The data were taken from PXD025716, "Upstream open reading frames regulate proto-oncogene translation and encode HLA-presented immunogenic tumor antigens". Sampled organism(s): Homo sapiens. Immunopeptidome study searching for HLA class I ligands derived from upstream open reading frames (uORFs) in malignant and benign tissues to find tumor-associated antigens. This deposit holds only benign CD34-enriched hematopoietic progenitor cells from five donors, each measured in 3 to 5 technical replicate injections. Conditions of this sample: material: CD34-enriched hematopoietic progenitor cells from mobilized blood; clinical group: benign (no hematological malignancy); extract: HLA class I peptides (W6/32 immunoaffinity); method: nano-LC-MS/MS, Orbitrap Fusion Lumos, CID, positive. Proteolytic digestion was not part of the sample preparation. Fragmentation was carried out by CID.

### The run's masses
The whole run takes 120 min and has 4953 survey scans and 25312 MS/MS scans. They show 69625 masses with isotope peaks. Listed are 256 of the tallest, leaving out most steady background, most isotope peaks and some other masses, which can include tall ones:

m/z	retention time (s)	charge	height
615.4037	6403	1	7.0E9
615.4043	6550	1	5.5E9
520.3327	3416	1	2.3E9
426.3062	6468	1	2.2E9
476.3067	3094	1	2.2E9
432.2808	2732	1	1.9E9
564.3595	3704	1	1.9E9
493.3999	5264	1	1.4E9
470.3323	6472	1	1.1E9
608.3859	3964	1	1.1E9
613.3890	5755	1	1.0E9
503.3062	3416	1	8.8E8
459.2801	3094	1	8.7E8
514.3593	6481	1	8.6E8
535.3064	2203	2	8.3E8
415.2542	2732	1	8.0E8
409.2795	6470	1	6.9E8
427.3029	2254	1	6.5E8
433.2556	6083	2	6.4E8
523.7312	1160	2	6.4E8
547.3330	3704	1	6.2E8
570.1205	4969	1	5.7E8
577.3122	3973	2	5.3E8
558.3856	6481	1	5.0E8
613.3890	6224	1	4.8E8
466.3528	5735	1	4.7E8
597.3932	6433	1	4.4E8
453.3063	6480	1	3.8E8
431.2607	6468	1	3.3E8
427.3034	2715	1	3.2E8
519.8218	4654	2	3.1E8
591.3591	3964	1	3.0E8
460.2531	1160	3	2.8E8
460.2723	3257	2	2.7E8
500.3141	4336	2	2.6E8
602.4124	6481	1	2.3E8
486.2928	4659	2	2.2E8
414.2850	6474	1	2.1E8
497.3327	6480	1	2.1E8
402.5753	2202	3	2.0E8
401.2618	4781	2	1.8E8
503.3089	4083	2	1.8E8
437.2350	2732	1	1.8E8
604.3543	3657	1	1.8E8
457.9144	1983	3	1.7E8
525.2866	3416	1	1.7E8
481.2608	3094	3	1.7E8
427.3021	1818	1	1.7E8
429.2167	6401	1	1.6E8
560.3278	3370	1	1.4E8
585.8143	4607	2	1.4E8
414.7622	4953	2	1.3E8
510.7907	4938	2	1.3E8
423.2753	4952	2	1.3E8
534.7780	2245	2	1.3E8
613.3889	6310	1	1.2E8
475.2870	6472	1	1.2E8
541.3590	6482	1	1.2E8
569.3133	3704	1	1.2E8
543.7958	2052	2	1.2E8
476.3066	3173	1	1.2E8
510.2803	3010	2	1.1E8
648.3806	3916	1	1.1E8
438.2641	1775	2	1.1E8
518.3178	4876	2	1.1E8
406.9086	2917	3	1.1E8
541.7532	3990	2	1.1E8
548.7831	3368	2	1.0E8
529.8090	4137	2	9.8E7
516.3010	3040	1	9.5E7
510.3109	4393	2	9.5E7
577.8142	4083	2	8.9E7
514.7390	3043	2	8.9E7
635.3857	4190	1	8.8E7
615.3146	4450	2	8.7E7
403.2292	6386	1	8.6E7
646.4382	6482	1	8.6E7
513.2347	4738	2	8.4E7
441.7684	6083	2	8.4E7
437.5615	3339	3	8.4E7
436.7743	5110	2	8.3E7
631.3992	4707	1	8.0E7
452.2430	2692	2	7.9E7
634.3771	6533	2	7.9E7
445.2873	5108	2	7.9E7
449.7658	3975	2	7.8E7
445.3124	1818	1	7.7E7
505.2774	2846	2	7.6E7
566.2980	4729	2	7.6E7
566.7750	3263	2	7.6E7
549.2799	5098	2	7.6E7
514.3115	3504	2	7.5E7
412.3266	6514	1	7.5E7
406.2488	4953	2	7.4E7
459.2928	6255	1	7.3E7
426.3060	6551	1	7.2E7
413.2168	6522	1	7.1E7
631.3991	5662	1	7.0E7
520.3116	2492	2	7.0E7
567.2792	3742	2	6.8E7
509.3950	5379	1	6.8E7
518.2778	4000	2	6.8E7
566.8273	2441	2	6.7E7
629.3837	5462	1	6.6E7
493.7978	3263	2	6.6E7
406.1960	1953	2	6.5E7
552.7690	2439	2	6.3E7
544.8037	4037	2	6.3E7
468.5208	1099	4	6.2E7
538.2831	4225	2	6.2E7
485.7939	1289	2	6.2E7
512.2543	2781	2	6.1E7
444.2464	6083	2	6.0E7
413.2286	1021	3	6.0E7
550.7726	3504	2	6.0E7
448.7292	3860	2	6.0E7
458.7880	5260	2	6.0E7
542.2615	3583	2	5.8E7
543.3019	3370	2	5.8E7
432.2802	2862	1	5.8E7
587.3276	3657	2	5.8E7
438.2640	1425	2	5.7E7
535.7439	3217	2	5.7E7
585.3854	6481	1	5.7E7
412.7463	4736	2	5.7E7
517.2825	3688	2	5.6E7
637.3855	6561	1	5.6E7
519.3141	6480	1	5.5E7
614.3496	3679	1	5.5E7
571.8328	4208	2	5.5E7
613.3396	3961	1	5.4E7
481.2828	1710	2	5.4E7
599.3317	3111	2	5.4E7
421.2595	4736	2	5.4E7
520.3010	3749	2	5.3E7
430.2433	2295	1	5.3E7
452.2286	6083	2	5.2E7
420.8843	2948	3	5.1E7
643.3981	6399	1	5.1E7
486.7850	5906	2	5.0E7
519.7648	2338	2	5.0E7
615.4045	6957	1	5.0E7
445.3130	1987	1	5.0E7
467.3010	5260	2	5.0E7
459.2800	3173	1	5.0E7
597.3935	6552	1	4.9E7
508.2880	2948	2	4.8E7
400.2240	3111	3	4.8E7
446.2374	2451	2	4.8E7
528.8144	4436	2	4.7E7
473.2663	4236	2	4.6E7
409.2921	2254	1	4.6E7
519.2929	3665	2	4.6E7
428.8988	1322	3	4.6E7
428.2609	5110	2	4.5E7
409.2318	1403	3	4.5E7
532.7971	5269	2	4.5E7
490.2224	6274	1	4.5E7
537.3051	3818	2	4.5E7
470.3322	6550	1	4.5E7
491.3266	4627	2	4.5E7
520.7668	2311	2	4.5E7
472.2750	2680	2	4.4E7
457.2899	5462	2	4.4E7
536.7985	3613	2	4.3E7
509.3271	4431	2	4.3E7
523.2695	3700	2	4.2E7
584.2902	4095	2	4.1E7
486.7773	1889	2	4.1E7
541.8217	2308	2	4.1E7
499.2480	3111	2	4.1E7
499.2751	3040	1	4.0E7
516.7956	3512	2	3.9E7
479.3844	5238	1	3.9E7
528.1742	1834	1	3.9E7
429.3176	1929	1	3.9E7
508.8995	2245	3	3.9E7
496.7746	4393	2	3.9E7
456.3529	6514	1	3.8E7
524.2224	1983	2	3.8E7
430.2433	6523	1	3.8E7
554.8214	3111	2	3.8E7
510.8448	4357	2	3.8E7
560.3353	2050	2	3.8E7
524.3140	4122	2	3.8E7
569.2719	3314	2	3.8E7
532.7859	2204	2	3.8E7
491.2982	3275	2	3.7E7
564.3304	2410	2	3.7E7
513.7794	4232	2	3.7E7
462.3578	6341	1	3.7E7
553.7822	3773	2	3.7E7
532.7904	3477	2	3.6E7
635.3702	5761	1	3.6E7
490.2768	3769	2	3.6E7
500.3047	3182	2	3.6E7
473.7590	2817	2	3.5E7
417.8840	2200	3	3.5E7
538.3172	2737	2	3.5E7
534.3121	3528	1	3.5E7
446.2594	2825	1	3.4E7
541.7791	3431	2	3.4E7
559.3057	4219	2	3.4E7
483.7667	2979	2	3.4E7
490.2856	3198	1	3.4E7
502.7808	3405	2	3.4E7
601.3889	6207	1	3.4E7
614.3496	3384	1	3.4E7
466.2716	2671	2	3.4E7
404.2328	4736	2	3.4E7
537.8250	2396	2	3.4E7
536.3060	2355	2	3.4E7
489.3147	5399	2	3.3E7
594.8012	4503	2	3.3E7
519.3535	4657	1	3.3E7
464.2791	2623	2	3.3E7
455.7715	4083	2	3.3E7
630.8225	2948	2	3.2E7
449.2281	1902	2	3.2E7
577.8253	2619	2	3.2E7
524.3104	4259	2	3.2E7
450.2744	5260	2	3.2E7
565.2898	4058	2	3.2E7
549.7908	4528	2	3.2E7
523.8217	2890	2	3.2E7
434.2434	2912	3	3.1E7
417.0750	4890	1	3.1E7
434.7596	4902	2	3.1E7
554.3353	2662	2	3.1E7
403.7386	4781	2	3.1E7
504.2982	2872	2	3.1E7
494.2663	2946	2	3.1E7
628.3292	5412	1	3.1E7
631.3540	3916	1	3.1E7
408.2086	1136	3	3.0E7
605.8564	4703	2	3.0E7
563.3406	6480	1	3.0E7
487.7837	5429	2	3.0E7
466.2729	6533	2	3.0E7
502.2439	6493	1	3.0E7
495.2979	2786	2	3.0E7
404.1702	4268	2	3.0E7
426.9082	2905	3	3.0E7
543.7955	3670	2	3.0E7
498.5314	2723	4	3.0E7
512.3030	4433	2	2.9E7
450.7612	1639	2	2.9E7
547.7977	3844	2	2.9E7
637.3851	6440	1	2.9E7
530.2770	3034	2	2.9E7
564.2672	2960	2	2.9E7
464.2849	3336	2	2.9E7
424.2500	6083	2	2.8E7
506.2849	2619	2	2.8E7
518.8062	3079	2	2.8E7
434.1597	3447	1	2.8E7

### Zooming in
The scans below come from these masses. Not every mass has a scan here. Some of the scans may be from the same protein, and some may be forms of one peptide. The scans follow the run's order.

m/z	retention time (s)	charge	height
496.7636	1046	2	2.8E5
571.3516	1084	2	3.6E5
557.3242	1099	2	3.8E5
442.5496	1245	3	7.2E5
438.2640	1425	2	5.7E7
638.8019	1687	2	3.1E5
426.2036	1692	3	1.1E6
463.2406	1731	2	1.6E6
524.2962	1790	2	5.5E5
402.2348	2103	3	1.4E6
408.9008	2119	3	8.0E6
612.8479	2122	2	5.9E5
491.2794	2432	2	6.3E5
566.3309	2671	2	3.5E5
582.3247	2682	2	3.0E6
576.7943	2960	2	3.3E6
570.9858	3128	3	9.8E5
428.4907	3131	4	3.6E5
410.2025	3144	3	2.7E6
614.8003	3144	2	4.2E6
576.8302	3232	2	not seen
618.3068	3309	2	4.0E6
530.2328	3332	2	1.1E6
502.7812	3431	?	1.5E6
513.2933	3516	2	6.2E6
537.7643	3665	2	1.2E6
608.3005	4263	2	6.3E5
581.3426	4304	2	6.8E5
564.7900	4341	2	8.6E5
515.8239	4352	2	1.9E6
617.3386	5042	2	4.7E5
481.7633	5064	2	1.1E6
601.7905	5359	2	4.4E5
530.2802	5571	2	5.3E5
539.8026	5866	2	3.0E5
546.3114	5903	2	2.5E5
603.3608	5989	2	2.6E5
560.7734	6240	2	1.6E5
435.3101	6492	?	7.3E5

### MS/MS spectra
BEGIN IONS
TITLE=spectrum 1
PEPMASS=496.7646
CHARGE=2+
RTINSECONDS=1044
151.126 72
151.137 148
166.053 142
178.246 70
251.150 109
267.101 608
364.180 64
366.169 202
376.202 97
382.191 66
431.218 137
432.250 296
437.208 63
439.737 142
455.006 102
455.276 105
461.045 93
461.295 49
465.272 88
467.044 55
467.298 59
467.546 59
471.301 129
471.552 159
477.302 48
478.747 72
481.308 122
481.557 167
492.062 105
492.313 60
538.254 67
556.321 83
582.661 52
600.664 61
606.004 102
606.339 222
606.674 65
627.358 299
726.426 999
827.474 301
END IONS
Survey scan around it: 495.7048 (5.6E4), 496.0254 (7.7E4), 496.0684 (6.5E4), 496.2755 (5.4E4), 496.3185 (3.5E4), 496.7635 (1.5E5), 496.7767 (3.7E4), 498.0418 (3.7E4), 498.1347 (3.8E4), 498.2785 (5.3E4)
Peptide call: ARVQTAVTM(+15.99) (leaning, 80%) or RSGVGVAVTM(+15.99) (doubtful, 15%)
Fragment ions, assuming the first: y1 166.053 | y2 267.101 | y3 366.169 | y4 437.208 | b4 455.276 | y5 538.254 | b5 556.321 | b6 627.358 | b7 726.426 | b8 827.474

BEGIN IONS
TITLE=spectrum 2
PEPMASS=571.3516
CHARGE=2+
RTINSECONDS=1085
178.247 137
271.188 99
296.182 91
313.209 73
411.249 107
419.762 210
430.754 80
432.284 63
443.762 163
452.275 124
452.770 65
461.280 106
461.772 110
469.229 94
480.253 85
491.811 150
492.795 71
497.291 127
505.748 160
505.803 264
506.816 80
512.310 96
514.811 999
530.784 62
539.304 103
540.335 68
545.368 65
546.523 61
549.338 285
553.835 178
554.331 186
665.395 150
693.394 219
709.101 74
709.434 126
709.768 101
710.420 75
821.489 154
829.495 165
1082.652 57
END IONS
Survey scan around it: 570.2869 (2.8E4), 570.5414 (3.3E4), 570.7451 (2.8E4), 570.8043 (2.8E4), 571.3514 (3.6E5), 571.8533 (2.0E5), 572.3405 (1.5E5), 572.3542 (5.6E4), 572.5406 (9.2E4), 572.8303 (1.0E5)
Peptide call: RRHFLKTAL (confident, 99%)
Fragment ions: b2-NH3 296.182 | b2 313.209 | b6-NH3^2 411.249 | b6^2 419.762 | y4 432.284 | b7-H2O^2 461.280 | b7-NH3^2 461.772 | b8-NH3^2 497.291 | b8^2 505.803 | y5 545.368 | b5-NH3 693.394 | b5 710.420 | b6-NH3 821.489 | y7 829.495

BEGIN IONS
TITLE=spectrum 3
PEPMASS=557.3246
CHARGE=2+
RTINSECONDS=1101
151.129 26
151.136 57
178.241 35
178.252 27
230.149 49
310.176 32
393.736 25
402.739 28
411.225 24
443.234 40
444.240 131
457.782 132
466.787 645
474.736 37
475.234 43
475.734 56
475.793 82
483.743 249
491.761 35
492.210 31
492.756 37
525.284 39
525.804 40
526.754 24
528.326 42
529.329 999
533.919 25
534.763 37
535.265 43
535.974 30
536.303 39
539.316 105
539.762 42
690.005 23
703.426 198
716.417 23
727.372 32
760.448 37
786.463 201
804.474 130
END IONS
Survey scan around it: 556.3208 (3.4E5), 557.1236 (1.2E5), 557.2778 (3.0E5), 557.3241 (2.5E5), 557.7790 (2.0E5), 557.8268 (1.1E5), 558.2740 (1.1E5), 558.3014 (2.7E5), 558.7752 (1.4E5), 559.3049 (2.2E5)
Peptide call: ARKSFLTKY (fairly confident, 90%)
Fragment ions: y2 310.176 | b7-H2O^2 393.736 | b7^2 402.739 | y3 411.225 | b8-H2O^2 457.782 | b8^2 466.787 | b6 703.426 | b7-H2O 786.463 | b7 804.474

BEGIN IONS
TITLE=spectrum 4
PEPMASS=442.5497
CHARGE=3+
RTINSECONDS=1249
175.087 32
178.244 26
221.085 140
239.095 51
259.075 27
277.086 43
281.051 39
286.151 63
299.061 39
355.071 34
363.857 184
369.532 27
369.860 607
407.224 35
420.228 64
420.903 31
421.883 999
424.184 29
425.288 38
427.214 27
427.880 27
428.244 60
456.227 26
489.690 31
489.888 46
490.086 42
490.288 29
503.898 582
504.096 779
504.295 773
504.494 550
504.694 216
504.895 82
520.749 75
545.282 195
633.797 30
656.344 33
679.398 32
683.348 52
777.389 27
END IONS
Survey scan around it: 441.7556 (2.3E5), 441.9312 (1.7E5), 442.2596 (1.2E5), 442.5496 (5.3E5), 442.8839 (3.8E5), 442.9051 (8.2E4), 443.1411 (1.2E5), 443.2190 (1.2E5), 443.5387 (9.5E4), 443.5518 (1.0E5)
Peptide call: unidentified

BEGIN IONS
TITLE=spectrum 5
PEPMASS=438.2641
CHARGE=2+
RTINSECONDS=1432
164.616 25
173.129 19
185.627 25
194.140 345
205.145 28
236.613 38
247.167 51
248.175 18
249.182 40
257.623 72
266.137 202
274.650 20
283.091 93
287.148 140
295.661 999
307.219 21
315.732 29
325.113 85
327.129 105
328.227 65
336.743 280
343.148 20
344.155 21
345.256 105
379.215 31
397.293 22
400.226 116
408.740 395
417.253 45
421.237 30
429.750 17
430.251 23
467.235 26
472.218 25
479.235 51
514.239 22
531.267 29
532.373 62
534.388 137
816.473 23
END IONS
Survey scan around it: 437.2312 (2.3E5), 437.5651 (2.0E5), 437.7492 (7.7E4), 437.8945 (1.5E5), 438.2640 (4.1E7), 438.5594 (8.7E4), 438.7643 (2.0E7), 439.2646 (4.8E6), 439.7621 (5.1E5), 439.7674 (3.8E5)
Peptide call: not identified

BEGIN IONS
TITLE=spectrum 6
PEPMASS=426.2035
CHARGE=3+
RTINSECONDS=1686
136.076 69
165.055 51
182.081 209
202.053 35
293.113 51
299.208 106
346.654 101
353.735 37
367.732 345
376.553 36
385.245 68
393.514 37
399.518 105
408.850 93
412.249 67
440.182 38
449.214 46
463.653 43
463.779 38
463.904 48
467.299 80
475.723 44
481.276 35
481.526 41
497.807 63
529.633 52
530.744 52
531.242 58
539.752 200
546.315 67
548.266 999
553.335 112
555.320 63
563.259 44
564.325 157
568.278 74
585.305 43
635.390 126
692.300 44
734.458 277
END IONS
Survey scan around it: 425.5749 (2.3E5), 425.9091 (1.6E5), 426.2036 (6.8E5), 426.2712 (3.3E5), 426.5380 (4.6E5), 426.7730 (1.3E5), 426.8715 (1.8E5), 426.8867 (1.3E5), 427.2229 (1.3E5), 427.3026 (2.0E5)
Peptide call: REYNEKFQY (confident, 99%)
Fragment ions: imm. Y 136.076 | y1 182.081 | y2-NH3 293.113 | b5^2 346.654 | y3-NH3 440.182 | b3 449.214 | b7-NH3^2 475.723 | b8-NH3^2 539.752 | b8^2 548.266 | b4 563.259 | y4-NH3 568.278 | y4 585.305 | b5 692.300
Probable co-eluting peptide: KVAPAPAVV/2 at m/z 426.27, with b3 299.208 | y4 385.245 | b5 467.299 | y6 553.335 | b7 635.390 | b8 734.458

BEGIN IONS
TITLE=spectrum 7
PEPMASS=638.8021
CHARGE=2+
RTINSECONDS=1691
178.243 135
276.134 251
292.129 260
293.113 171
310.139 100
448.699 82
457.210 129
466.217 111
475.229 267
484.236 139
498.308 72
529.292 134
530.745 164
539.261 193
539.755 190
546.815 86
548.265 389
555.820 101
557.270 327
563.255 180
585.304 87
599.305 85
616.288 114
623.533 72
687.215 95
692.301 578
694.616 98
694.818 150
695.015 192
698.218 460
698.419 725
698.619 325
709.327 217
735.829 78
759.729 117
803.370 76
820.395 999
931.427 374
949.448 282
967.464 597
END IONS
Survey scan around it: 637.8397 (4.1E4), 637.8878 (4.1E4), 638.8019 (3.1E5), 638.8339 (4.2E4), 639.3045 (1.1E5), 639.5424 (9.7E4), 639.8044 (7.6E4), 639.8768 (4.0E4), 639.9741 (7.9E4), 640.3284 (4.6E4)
The same neutral mass as scan 6, in a different charge state and at about the same time. Recurring here: that scan's b4, b5, b8^2 and y4.
Peptide call: REYNEKFQY (confident, 99%)
Fragment ions: internal-FQ 276.134 | y2-H2O 292.129 | y2-NH3 293.113 | y2 310.139 | y3 457.210 | b7-H2O^2 475.229 | b7^2 484.236 | b8-H2O^2 539.261 | b8-NH3^2 539.755 | b8^2 548.265 | b4 563.255 | y4 585.304 | b5 692.301 | b6-NH3 803.370 | b6 820.395 | b7-H2O 949.448 | b7 967.464

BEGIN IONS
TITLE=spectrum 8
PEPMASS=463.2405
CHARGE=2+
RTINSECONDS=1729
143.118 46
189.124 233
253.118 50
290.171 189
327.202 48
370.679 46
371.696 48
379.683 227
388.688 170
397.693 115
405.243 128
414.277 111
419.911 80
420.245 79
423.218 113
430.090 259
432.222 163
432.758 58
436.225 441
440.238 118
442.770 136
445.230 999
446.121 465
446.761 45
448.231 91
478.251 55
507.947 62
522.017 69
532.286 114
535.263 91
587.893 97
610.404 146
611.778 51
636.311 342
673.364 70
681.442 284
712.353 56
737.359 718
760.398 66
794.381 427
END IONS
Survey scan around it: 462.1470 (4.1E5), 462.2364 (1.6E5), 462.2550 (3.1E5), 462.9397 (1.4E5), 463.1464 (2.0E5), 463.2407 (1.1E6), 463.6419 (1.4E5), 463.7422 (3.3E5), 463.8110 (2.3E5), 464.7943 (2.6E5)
Peptide call: GRFSSTTGL (confident, 99%)
Fragment ions: y2 189.124 | y3 290.171 | b8-H2O^2 388.688 | b8^2 397.693 | b4 448.231 | y5 478.251 | b5 535.263 | b6 636.311 | y7 712.353 | b7 737.359 | b8 794.381

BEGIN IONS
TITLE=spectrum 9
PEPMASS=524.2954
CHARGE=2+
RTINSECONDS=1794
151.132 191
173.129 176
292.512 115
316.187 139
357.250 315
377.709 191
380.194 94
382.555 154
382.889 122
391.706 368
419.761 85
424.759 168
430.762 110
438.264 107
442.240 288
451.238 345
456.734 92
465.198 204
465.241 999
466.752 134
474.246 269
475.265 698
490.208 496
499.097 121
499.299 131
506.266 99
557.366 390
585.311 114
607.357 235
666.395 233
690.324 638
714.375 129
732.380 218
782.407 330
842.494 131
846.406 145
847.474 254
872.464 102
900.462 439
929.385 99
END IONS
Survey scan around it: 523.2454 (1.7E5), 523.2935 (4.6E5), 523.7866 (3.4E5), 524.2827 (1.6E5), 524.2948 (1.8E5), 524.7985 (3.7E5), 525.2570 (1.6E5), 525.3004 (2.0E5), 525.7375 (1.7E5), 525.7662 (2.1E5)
Peptide call: SISKIHSLY (fairly confident, 90%)
Fragment ions: a2 173.129 | b8-H2O^2 424.759 | b6 666.395 | y7 847.474

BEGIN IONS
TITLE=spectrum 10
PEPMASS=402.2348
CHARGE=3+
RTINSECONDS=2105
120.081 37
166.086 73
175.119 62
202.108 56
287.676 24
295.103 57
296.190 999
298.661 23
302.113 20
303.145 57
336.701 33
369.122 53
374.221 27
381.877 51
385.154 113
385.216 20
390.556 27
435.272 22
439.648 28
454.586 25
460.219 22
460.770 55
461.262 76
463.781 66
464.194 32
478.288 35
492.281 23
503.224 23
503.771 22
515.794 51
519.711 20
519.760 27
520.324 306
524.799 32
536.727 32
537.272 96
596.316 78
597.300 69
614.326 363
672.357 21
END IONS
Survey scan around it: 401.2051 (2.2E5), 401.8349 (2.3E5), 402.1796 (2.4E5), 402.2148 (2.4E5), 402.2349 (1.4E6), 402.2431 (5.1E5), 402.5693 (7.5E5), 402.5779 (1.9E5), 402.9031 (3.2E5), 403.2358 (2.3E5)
Peptide call: QRLTDIFRR (confident, 99%)
Fragment ions: imm. F 120.081 | y1 175.119 | y4-NH3^2 287.676 | y4^2 296.190 | b5-H2O^2 298.661 | y7^2 460.770 | y3-NH3 461.262 | y3 478.288 | b8^2 515.794 | b5-H2O 596.316 | b5-NH3 597.300 | b5 614.326

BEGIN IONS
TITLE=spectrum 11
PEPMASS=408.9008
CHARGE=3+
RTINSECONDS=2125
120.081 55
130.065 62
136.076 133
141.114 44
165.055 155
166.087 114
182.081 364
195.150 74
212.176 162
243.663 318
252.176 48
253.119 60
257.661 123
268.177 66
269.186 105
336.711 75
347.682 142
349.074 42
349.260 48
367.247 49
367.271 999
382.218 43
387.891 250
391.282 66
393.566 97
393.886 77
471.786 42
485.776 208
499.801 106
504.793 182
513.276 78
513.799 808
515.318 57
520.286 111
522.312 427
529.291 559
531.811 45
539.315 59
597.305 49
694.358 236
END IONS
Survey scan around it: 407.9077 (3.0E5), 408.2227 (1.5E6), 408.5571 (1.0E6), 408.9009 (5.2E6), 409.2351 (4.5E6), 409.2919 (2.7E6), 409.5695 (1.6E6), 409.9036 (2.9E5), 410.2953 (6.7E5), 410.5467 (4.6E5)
Peptide call: KRVFPKWTY (confident, 99%)
Fragment ions: imm. F 120.081 | imm. Y 136.076 | y1 182.081 | b4-NH3^2 257.661 | b2-NH3 268.177 | y5^2 347.682 | b3-NH3 367.247 | b7^2 471.786 | b8-NH3^2 513.799 | b8^2 522.312 | y4 597.305 | y5 694.358

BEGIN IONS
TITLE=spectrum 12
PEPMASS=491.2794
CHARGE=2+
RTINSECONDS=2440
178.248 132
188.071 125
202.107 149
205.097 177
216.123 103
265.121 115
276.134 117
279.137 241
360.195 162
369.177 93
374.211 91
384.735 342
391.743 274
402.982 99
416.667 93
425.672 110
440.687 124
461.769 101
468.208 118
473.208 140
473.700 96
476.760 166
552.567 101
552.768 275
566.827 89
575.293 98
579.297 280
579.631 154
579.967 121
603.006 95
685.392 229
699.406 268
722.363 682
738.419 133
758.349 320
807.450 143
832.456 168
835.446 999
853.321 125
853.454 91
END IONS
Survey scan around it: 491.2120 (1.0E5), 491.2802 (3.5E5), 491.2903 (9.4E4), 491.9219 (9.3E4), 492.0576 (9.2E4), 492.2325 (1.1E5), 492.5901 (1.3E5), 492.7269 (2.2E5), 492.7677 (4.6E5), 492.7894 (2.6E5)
Peptide call: SRFPSFLK (confident, 99%)
Fragment ions: b5 575.293 | b6 722.363 | y6 738.419 | a7 807.450 | b7 835.446

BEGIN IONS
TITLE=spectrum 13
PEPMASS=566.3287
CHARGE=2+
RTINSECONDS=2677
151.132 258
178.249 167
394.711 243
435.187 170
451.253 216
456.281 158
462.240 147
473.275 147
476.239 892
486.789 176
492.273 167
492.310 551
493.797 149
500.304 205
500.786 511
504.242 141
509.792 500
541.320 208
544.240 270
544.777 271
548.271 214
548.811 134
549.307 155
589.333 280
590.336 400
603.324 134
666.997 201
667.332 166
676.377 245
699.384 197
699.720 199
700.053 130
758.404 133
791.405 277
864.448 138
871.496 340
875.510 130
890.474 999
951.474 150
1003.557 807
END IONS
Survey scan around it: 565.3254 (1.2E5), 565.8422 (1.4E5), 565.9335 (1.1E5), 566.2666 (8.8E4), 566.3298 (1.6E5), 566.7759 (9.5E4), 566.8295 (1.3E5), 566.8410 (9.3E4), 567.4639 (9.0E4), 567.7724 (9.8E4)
Peptide call: KLVDRTWTL (confident, 99%)
Fragment ions: b4 456.281 | b8-NH3^2 492.273 | b8^2 500.786 | y5 676.377 | y6 791.405 | y7 890.474 | y8 1003.557

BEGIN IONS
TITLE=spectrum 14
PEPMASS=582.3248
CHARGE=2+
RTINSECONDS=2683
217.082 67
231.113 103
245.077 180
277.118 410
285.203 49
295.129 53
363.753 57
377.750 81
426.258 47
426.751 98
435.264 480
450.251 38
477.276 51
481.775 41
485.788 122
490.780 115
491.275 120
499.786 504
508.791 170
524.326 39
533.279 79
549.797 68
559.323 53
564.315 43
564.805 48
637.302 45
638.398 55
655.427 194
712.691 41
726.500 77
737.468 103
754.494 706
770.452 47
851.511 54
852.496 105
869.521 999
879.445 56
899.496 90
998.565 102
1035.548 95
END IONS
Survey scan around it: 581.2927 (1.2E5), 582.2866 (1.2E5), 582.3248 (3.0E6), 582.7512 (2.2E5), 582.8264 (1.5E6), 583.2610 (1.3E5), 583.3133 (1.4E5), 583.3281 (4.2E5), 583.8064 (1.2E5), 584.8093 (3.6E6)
Peptide call: KRLGSLVDEF (confident, 99%)
Fragment ions: internal-DE-CO 217.082 | internal-DE 245.077 | y2-H2O 277.118 | b2 285.203 | y2 295.129 | b7^2 377.750 | b8-H2O^2 426.258 | b8-NH3^2 426.751 | b8^2 435.264 | b9-H2O^2 490.780 | b9-NH3^2 491.275 | b9^2 499.786 | b5-H2O 524.326 | b6-NH3 638.398 | b6 655.427 | a7 726.500 | b7-NH3 737.468 | b7 754.494 | b8-H2O 851.511 | b8-NH3 852.496 | b8 869.521 | y8 879.445 | b9 998.565 | y9 1035.548

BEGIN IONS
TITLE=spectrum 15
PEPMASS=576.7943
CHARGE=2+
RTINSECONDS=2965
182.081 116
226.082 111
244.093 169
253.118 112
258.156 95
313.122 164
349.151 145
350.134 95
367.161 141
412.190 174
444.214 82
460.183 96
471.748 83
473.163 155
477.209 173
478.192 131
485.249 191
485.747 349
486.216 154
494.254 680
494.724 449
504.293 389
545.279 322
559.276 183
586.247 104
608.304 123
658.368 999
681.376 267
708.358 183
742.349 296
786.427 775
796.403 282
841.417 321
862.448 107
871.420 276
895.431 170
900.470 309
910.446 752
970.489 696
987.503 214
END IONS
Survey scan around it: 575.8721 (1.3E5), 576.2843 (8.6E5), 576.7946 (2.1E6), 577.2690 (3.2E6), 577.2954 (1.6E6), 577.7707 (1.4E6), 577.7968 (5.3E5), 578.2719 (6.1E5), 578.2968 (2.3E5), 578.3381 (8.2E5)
Peptide call: TRTWIQNSF (confident, 99%)
Fragment ions: y2 253.118 | b2 258.156 | y3-H2O 349.151 | y3-NH3 350.134 | y3 367.161 | y4-H2O 477.209 | y4-NH3 478.192 | b8-H2O^2 485.249 | b8^2 494.254 | b4 545.279 | y5 608.304 | b5 658.368 | b6 786.427 | y7 895.431 | b7 900.470 | b8 987.503
Probable co-eluting peptide: NENDIRVM(+15.99)F/2 at m/z 577.27, with b2 244.093 | y2 313.122 | y3 412.190 | b4 473.163 | b5 586.247 | y5 681.376 | b6 742.349 | y6 796.403 | b7 841.417 | y7 910.446

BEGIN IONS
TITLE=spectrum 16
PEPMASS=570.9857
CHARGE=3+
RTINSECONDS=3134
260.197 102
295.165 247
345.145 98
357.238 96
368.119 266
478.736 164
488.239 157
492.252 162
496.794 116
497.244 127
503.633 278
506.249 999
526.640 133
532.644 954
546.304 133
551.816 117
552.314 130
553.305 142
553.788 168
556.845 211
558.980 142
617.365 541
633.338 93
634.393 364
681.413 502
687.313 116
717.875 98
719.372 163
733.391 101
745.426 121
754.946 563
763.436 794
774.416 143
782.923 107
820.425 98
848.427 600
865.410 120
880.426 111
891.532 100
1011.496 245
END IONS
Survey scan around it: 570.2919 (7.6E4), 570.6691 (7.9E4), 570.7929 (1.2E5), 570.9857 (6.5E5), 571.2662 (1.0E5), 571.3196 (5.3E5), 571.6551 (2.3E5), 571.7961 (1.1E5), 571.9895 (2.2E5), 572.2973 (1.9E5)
Peptide call: DSFKLQTKEFQVLK (confident, 99%)
Fragment ions: y2 260.197 | y8^2 496.794 | y12^3 503.633 | y13^3 532.644 | y9-H2O^2 551.816 | y9-NH3^2 552.314 | y10^2 617.365 | y5 634.393 | y11^2 681.413 | b12-NH3^2 717.875 | b6 719.372 | y6-H2O 745.426 | y12^2 754.946 | y6 763.436 | b13-NH3^2 774.416 | b13^2 782.923 | b7 820.425 | y7 891.532
Probable co-eluting peptide: RLFESSQYL/2 at m/z 571.80, with y2 295.165 | b4 546.304 | b5 633.338 | b7 848.427 | b8 1011.496

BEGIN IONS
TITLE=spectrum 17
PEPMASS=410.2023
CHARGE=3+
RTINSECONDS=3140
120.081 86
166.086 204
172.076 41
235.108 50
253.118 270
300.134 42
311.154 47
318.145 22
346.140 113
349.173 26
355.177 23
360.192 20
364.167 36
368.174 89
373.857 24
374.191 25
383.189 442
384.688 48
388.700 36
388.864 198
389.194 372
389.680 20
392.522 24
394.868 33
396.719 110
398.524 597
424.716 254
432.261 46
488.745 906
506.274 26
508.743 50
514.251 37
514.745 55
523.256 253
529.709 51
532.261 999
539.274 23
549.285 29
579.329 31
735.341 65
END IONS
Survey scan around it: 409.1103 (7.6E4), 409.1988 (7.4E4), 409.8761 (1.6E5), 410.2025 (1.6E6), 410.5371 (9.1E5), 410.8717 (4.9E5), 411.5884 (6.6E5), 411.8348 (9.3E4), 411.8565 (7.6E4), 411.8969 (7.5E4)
Peptide call: HRFYMIQSF (confident, 99%)
Fragment ions: imm. F 120.081 | y1 166.086 | y2-H2O 235.108 | y2 253.118 | b5^2 368.174 | b6^2 424.716 | b7^2 488.745 | b8-H2O^2 523.256 | b8^2 532.261 | b5 735.341

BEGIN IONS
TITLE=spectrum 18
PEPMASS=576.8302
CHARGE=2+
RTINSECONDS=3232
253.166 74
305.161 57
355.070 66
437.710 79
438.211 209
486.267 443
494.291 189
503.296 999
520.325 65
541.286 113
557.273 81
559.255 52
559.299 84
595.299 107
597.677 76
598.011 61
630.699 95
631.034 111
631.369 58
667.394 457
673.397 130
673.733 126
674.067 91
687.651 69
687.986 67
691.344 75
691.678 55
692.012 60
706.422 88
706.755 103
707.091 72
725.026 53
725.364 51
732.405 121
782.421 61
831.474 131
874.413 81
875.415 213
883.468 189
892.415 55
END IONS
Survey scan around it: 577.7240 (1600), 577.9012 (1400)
Peptide call: LRTDVFVRF (confident, 99%)
Fragment ions: b2-NH3 253.166 | y2-NH3 305.161 | b4 486.267 | b8^2 494.291 | y5 667.394 | b6 732.405 | y6 782.421 | b7 831.474 | y7 883.468

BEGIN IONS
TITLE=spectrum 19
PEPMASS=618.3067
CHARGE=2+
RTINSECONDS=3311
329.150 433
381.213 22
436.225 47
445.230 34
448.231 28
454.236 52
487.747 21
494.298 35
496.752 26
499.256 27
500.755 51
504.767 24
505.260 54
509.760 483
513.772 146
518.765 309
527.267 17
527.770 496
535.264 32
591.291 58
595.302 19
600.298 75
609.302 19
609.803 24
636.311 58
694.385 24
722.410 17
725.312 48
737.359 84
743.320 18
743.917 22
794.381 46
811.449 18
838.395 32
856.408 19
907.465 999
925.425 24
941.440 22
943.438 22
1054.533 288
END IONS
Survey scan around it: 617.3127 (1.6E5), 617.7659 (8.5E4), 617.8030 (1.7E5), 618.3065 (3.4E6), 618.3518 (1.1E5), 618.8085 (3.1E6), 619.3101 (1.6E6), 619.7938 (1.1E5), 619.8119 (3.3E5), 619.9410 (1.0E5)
Compared with scan 8, this peptide measures about 310.13 Da heavier. Shared peaks include scan 8's b4, b5, b6, b7 and b8. Moved by the same mass: that scan's y2 to 499.256 (y4 here), y3 to 600.298 (y5 here).
Peptide call: GRFSSTTGLFY (confident, 99%)
Fragment ions: y2 329.150 | b9-H2O^2 445.230 | b4 448.231 | b9^2 454.236 | y4 499.256 | b10-H2O^2 518.765 | b10^2 527.770 | b5 535.264 | y5 600.298 | parent-H2O^2 609.302 | parent-H2O^2 13C 609.803 | b6 636.311 | b7 737.359 | b8 794.381 | b9 907.465 | b10 1054.533

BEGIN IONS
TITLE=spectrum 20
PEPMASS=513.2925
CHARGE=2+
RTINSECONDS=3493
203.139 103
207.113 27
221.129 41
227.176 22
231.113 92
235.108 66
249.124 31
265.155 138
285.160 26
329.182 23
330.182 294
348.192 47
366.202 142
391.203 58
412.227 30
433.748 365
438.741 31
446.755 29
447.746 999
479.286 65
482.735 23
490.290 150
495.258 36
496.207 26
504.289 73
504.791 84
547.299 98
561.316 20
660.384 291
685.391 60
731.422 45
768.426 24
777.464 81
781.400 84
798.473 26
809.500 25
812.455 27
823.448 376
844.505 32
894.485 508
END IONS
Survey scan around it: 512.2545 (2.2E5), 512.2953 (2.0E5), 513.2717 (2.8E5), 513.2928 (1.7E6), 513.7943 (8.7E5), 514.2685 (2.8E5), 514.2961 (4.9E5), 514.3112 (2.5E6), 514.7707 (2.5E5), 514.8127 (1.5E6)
Peptide call: GRIGYIYAL (confident, 99%)
Fragment ions: y2 203.139 | internal-YA-CO 207.113 | internal-YA 235.108 | y3-H2O 348.192 | y3 366.202 | b7^2 412.227 | b8-H2O^2 438.741 | b8^2 447.746 | y4 479.286 | parent-H2O^2 504.289 | parent-H2O^2 13C 504.791 | b5 547.299 | b6 660.384 | y7 812.455 | b7 823.448 | b8 894.485

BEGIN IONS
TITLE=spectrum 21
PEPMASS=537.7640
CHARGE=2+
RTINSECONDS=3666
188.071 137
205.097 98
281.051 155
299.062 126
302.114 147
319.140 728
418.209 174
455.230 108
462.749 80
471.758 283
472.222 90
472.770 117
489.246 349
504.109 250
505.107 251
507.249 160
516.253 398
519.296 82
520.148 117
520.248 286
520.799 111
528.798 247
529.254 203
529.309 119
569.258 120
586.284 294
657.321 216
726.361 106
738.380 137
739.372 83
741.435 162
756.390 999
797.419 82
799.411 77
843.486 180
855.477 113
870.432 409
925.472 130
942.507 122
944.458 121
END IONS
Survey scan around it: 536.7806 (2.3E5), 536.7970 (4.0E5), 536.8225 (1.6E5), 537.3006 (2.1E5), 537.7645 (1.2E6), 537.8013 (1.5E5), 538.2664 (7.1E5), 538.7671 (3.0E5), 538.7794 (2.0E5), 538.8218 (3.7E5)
Peptide call: QQTDIAVNW (confident, 99%)
Fragment ions: y1 205.097 | y2-NH3 302.114 | y2 319.140 | y3 418.209 | y4-NH3 472.222 | y4 489.246 | parent-NH3^2 529.254 | b5-NH3 569.258 | b5 586.284 | b6 657.321 | b7-H2O 738.380 | b7 756.390 | b8 870.432

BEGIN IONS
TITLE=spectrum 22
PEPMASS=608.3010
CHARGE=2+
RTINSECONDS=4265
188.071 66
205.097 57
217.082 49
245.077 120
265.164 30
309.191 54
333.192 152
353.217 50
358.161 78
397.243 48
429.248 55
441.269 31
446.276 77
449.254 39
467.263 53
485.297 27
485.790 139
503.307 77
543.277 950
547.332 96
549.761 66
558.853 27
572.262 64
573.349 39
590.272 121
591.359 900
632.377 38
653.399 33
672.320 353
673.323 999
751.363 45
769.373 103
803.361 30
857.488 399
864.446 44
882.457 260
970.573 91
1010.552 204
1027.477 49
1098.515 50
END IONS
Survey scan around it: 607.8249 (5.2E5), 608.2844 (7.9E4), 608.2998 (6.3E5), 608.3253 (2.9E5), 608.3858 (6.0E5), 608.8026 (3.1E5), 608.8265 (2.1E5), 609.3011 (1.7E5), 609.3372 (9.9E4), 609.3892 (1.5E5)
Peptide call: ALDLMEPEQAV (confident, 99%)
Fragment ions: y5 543.277 | y6 672.320 | b6 673.323 | y7 803.361 | b9 1027.477 | b10 1098.515
Probable co-eluting peptide: DELPQSVLKW/2 at m/z 607.83, with y1 205.097 | b2 245.077 | y2 333.192 | b3 358.161 | y3 446.276 | y5 632.377 | b7 769.373 | y7 857.488 | b8 882.457 | y8 970.573 | b9 1010.552

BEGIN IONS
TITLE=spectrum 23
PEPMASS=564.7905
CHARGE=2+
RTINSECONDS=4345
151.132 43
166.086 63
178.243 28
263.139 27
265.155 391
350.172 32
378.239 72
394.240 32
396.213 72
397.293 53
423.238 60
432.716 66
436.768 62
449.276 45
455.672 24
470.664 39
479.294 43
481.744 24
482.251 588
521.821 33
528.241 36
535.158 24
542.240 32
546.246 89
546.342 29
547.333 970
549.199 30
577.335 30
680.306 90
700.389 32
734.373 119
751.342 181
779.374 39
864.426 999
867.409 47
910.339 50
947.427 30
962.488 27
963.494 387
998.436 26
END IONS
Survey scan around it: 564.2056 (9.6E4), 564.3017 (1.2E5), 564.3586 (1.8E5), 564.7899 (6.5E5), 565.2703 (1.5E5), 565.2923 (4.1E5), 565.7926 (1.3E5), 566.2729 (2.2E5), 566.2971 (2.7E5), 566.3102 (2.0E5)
Peptide call: YYPQQAIVF (confident, 99%)
Fragment ions: y1 166.086 | y2 265.155 | y3 378.239 | y4 449.276 | y5 577.335 | b5 680.306 | b6 751.342 | b7 864.426 | b8 963.494

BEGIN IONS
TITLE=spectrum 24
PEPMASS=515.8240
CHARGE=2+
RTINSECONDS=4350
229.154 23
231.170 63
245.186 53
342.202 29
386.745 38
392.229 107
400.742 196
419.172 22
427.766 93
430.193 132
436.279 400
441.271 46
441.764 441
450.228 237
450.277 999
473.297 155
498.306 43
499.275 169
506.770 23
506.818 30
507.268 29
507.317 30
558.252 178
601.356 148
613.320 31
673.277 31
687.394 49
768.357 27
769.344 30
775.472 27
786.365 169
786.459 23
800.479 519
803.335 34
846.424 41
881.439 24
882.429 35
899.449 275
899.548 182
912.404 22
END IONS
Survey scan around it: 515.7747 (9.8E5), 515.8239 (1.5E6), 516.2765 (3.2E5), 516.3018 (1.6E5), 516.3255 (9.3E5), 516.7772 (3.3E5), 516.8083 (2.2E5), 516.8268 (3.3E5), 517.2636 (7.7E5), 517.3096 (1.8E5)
Peptide call: VRFLGNLVL (confident, 99%)
Fragment ions: y2 231.170 | b7-NH3^2 392.229 | b7^2 400.742 | y4-NH3 441.271 | b8-NH3^2 441.764 | b8^2 450.277 | parent-H2O^2 506.818 | parent-NH3^2 507.317 | b6 687.394 | y7 775.472 | b7 800.479 | b8 899.548

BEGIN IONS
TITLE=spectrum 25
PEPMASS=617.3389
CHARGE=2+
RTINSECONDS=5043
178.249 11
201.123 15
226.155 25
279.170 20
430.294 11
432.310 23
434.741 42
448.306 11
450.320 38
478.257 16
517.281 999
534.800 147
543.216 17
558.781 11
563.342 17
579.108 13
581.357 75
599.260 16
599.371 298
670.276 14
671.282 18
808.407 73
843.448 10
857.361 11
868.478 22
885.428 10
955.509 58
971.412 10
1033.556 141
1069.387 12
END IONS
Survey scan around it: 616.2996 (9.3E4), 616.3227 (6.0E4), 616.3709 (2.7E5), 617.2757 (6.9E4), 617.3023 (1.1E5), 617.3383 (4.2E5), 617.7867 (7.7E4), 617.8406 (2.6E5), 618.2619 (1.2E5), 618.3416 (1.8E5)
Peptide call: SLPKPPFGMLF (fairly confident, 90%)
Fragment ions: b2 201.123 | internal-PK 226.155 | y2 279.170 | b9^2 478.257 | y9^2 517.281 | b10^2 534.800 | y7 808.407 | b9 955.509 | y9 1033.556

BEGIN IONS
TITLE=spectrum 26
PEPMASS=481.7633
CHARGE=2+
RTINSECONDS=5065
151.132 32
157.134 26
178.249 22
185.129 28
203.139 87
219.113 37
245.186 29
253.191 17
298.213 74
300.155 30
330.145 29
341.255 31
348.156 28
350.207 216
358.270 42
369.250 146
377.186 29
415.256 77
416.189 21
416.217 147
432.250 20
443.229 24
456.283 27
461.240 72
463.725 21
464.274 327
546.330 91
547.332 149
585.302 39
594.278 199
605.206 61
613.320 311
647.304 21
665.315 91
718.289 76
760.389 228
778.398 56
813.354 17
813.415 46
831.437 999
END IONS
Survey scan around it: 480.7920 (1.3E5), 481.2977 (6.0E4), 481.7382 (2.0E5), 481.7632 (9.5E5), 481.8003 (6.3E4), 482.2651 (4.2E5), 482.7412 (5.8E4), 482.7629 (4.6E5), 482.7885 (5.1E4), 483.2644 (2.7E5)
Peptide call: ALLADEFAL (confident, 99%)
Fragment ions: a2 157.134 | b2 185.129 | y2 203.139 | internal-FA 219.113 | b3 298.213 | internal-LAD 300.155 | internal-EFA-H2O 330.145 | a4 341.255 | internal-EFA 348.156 | y3 350.207 | b4 369.250 | y4-H2O 461.240 | y5 594.278 | b6 613.320 | y6-H2O 647.304 | y6 665.315 | b7 760.389 | y7 778.398 | b8-H2O 813.415

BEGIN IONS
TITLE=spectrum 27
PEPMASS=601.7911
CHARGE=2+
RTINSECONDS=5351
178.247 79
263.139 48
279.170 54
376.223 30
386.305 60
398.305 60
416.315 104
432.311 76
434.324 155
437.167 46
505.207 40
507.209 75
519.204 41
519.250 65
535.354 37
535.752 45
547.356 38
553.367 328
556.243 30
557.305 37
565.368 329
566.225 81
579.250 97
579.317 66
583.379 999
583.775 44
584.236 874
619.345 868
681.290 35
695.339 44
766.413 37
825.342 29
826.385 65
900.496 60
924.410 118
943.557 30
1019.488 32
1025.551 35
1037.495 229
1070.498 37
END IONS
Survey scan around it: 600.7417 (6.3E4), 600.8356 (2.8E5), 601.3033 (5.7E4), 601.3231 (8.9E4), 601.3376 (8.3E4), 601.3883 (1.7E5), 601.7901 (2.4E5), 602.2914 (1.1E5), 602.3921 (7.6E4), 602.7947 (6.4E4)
Peptide call: AYSDFPGSVLF (confident, 99%)
Fragment ions: y2 279.170 | b4 437.167 | a5 556.243 | b5-H2O 566.225 | b5 584.236 | y6 619.345 | b6 681.290 | y7 766.413 | b8 825.342 | b9 924.410 | b10-H2O 1019.488 | b10 1037.495

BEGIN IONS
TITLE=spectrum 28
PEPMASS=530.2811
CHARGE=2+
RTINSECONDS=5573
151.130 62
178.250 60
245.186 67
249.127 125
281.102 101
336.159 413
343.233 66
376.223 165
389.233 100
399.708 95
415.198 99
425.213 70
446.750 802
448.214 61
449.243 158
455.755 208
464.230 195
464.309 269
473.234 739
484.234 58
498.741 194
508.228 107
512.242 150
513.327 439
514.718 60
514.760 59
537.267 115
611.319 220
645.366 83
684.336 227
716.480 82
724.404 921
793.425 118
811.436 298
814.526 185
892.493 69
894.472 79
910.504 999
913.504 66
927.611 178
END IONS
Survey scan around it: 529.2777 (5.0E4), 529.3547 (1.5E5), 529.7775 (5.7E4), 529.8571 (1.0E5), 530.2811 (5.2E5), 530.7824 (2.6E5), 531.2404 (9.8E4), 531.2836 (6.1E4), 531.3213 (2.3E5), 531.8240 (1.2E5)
Peptide call: IWDPVLSVM (confident, 99%)
Fragment ions: y2 249.127 | y3 336.159 | b3 415.198 | y4 449.243 | b5 611.319 | y6 645.366 | b6 724.404 | b7-H2O 793.425 | b7 811.436 | b8-H2O 892.493 | b8 910.504

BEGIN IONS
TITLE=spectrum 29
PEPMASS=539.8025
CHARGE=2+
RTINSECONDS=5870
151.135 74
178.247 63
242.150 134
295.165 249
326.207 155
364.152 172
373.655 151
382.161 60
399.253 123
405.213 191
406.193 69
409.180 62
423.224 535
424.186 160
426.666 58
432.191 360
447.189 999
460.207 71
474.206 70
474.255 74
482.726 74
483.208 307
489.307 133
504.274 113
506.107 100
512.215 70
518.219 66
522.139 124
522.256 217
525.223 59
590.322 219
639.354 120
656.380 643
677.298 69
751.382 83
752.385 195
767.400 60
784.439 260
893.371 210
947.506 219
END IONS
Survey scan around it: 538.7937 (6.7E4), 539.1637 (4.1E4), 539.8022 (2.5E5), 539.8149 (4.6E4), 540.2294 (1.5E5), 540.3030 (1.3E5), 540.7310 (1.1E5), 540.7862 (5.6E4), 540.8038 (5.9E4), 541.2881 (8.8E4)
Peptide call: ALMNLIQYI (fairly confident, 90%)
Fragment ions: y2 295.165 | y3-H2O 405.213 | y3-NH3 406.193 | y3 423.224 | b6-NH3 639.354 | b6 656.380 | b7 784.439 | b8 947.506

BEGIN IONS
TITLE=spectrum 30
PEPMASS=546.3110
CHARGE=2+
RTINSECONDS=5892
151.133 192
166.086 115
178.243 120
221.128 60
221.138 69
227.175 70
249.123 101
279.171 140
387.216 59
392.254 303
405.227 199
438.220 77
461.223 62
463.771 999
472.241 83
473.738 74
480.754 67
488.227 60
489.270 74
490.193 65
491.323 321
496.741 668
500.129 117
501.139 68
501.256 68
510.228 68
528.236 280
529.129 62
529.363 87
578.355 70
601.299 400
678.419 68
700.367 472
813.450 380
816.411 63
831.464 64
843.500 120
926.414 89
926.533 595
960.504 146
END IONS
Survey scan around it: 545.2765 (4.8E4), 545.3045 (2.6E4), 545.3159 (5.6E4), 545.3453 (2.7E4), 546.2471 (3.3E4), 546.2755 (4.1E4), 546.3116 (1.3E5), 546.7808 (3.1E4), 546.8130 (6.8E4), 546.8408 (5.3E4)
Peptide call: TFPPASVLLF (confident, 99%)
Fragment ions: y1 166.086 | a2 221.128 | internal-LL 227.175 | b2 249.123 | y2 279.171 | y3 392.254 | y4 491.323 | y5 578.355 | b6 601.299 | b7 700.367 | b8 813.450 | y8 843.500 | b9 926.533

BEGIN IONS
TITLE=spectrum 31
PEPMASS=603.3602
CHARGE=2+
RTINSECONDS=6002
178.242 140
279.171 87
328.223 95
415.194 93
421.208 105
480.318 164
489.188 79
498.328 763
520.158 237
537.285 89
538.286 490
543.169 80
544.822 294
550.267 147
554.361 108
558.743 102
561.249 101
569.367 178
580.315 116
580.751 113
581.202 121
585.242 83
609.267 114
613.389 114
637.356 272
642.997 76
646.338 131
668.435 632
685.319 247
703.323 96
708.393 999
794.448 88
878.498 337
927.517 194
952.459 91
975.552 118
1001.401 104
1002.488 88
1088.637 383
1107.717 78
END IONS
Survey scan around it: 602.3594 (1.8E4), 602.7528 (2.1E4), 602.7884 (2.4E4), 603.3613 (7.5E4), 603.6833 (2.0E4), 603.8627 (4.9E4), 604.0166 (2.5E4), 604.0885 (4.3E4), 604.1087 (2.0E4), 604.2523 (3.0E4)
Peptide call: TLLGLAVGSYLV (confident, 99%)
Fragment ions: b3 328.223 | internal-GSYL 421.208 | b5-H2O 480.318 | b5 498.328 | y5 538.286 | b6 569.367 | y6 637.356 | b7 668.435 | y7 708.393 | y9 878.498 | b10 975.552 | b11 1088.637

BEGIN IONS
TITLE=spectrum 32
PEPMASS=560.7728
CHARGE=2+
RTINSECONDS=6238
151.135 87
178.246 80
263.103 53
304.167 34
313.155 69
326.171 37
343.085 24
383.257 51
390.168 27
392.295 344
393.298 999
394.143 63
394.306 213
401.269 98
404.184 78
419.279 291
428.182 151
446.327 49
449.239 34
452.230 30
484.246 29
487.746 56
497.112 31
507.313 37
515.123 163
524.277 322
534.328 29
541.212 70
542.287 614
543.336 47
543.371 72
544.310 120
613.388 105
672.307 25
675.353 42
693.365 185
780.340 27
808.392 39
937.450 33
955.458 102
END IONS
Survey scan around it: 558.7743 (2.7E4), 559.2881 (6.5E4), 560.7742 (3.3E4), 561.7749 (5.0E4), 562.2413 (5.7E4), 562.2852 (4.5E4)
Peptide call: IYATIMDFF (confident, 99%)
Fragment ions: y2 313.155 | y3 428.182 | b4 449.239 | y4-H2O 541.212 | b5-H2O 544.310 | y5 672.307 | b6-H2O 675.353 | b6 693.365 | b7 808.392 | b8-H2O 937.450 | b8 955.458

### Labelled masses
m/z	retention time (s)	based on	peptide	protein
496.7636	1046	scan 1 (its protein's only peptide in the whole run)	ARVQTAVTM(+15.99) (uncertain)	CHMP1B, if the peptide is right (rests on one peptide)
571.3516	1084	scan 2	RRHFLKTAL	OPA1
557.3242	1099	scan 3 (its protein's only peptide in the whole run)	ARKSFLTKY	ADNP (rests on one peptide)
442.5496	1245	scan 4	unknown	-
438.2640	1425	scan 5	unknown	-
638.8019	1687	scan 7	REYNEKFQY	ATP8B4 (or a close relative)
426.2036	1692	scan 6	REYNEKFQY	ATP8B4 (or a close relative)
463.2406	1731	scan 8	GRFSSTTGL	PRKX
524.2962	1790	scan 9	SISKIHSLY	NRDE2
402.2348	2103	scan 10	QRLTDIFRR	PDCD6
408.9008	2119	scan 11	KRVFPKWTY	TSR1
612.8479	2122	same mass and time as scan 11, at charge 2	KRVFPKWTY	TSR1
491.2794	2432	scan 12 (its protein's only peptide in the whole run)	SRFPSFLK	RBM42 (rests on one peptide)
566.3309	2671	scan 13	KLVDRTWTL	PRKX (or a close relative)
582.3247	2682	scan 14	KRLGSLVDEF	XRCC6
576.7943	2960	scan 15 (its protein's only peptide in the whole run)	TRTWIQNSF	MS4A3 (rests on one peptide)
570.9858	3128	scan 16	DSFKLQTKEFQVLK	ST6GAL1
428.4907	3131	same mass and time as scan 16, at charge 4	DSFKLQTKEFQVLK	ST6GAL1
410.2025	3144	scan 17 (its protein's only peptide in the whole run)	HRFYMIQSF	CCNT1 (rests on one peptide)
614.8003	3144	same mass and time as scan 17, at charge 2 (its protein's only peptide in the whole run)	HRFYMIQSF	CCNT1 (rests on one peptide)
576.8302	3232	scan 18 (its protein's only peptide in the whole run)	LRTDVFVRF	CCNL2 (rests on one peptide)
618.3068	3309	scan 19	GRFSSTTGLFY	PRKX
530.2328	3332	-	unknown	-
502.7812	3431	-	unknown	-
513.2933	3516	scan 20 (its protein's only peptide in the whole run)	GRIGYIYAL	LANCL1 (rests on one peptide)
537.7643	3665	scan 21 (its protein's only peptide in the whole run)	QQTDIAVNW	HDAC1 (rests on one peptide)
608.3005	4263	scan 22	ALDLMEPEQAV	XRCC6
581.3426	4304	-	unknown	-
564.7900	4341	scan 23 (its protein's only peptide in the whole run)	YYPQQAIVF	APOO (rests on one peptide)
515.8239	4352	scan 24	VRFLGNLVL	RRAGA (or a close relative)
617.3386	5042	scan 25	SLPKPPFGMLF	ZNF281
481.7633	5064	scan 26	ALLADEFAL	NELFB
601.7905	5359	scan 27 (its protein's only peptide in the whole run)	AYSDFPGSVLF	MS4A6A (rests on one peptide)
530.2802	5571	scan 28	IWDPVLSVM	STOML1
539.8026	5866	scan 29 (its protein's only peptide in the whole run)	ALMNLIQYI	ATG2B (rests on one peptide)
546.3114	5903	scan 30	TFPPASVLLF	TSR1
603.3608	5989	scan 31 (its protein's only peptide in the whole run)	TLLGLAVGSYLV	CYB5R1 (rests on one peptide)
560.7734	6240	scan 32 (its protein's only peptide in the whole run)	IYATIMDFF	NFU1 (rests on one peptide)
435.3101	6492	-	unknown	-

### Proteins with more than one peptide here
- Scans 8, 13 and 19: 3 peptides of cAMP-dependent protein kinase catalytic subunit PRKX (PRKX, P51817). These scans cover residues 142-152 and 196-204 of its 358 residues. 1 of the peptides could also come from a close relative.
- Scans 11 and 30: 2 peptides of Pre-rRNA-processing protein TSR1 homolog (TSR1, Q2NL82). These scans cover residues 659-668 and 771-779 of its 804 residues.
- Scans 14 and 22: 2 peptides of X-ray repair cross-complementing protein 6 (XRCC6, P12956). These scans cover residues 494-504 and 516-525 of its 609 residues.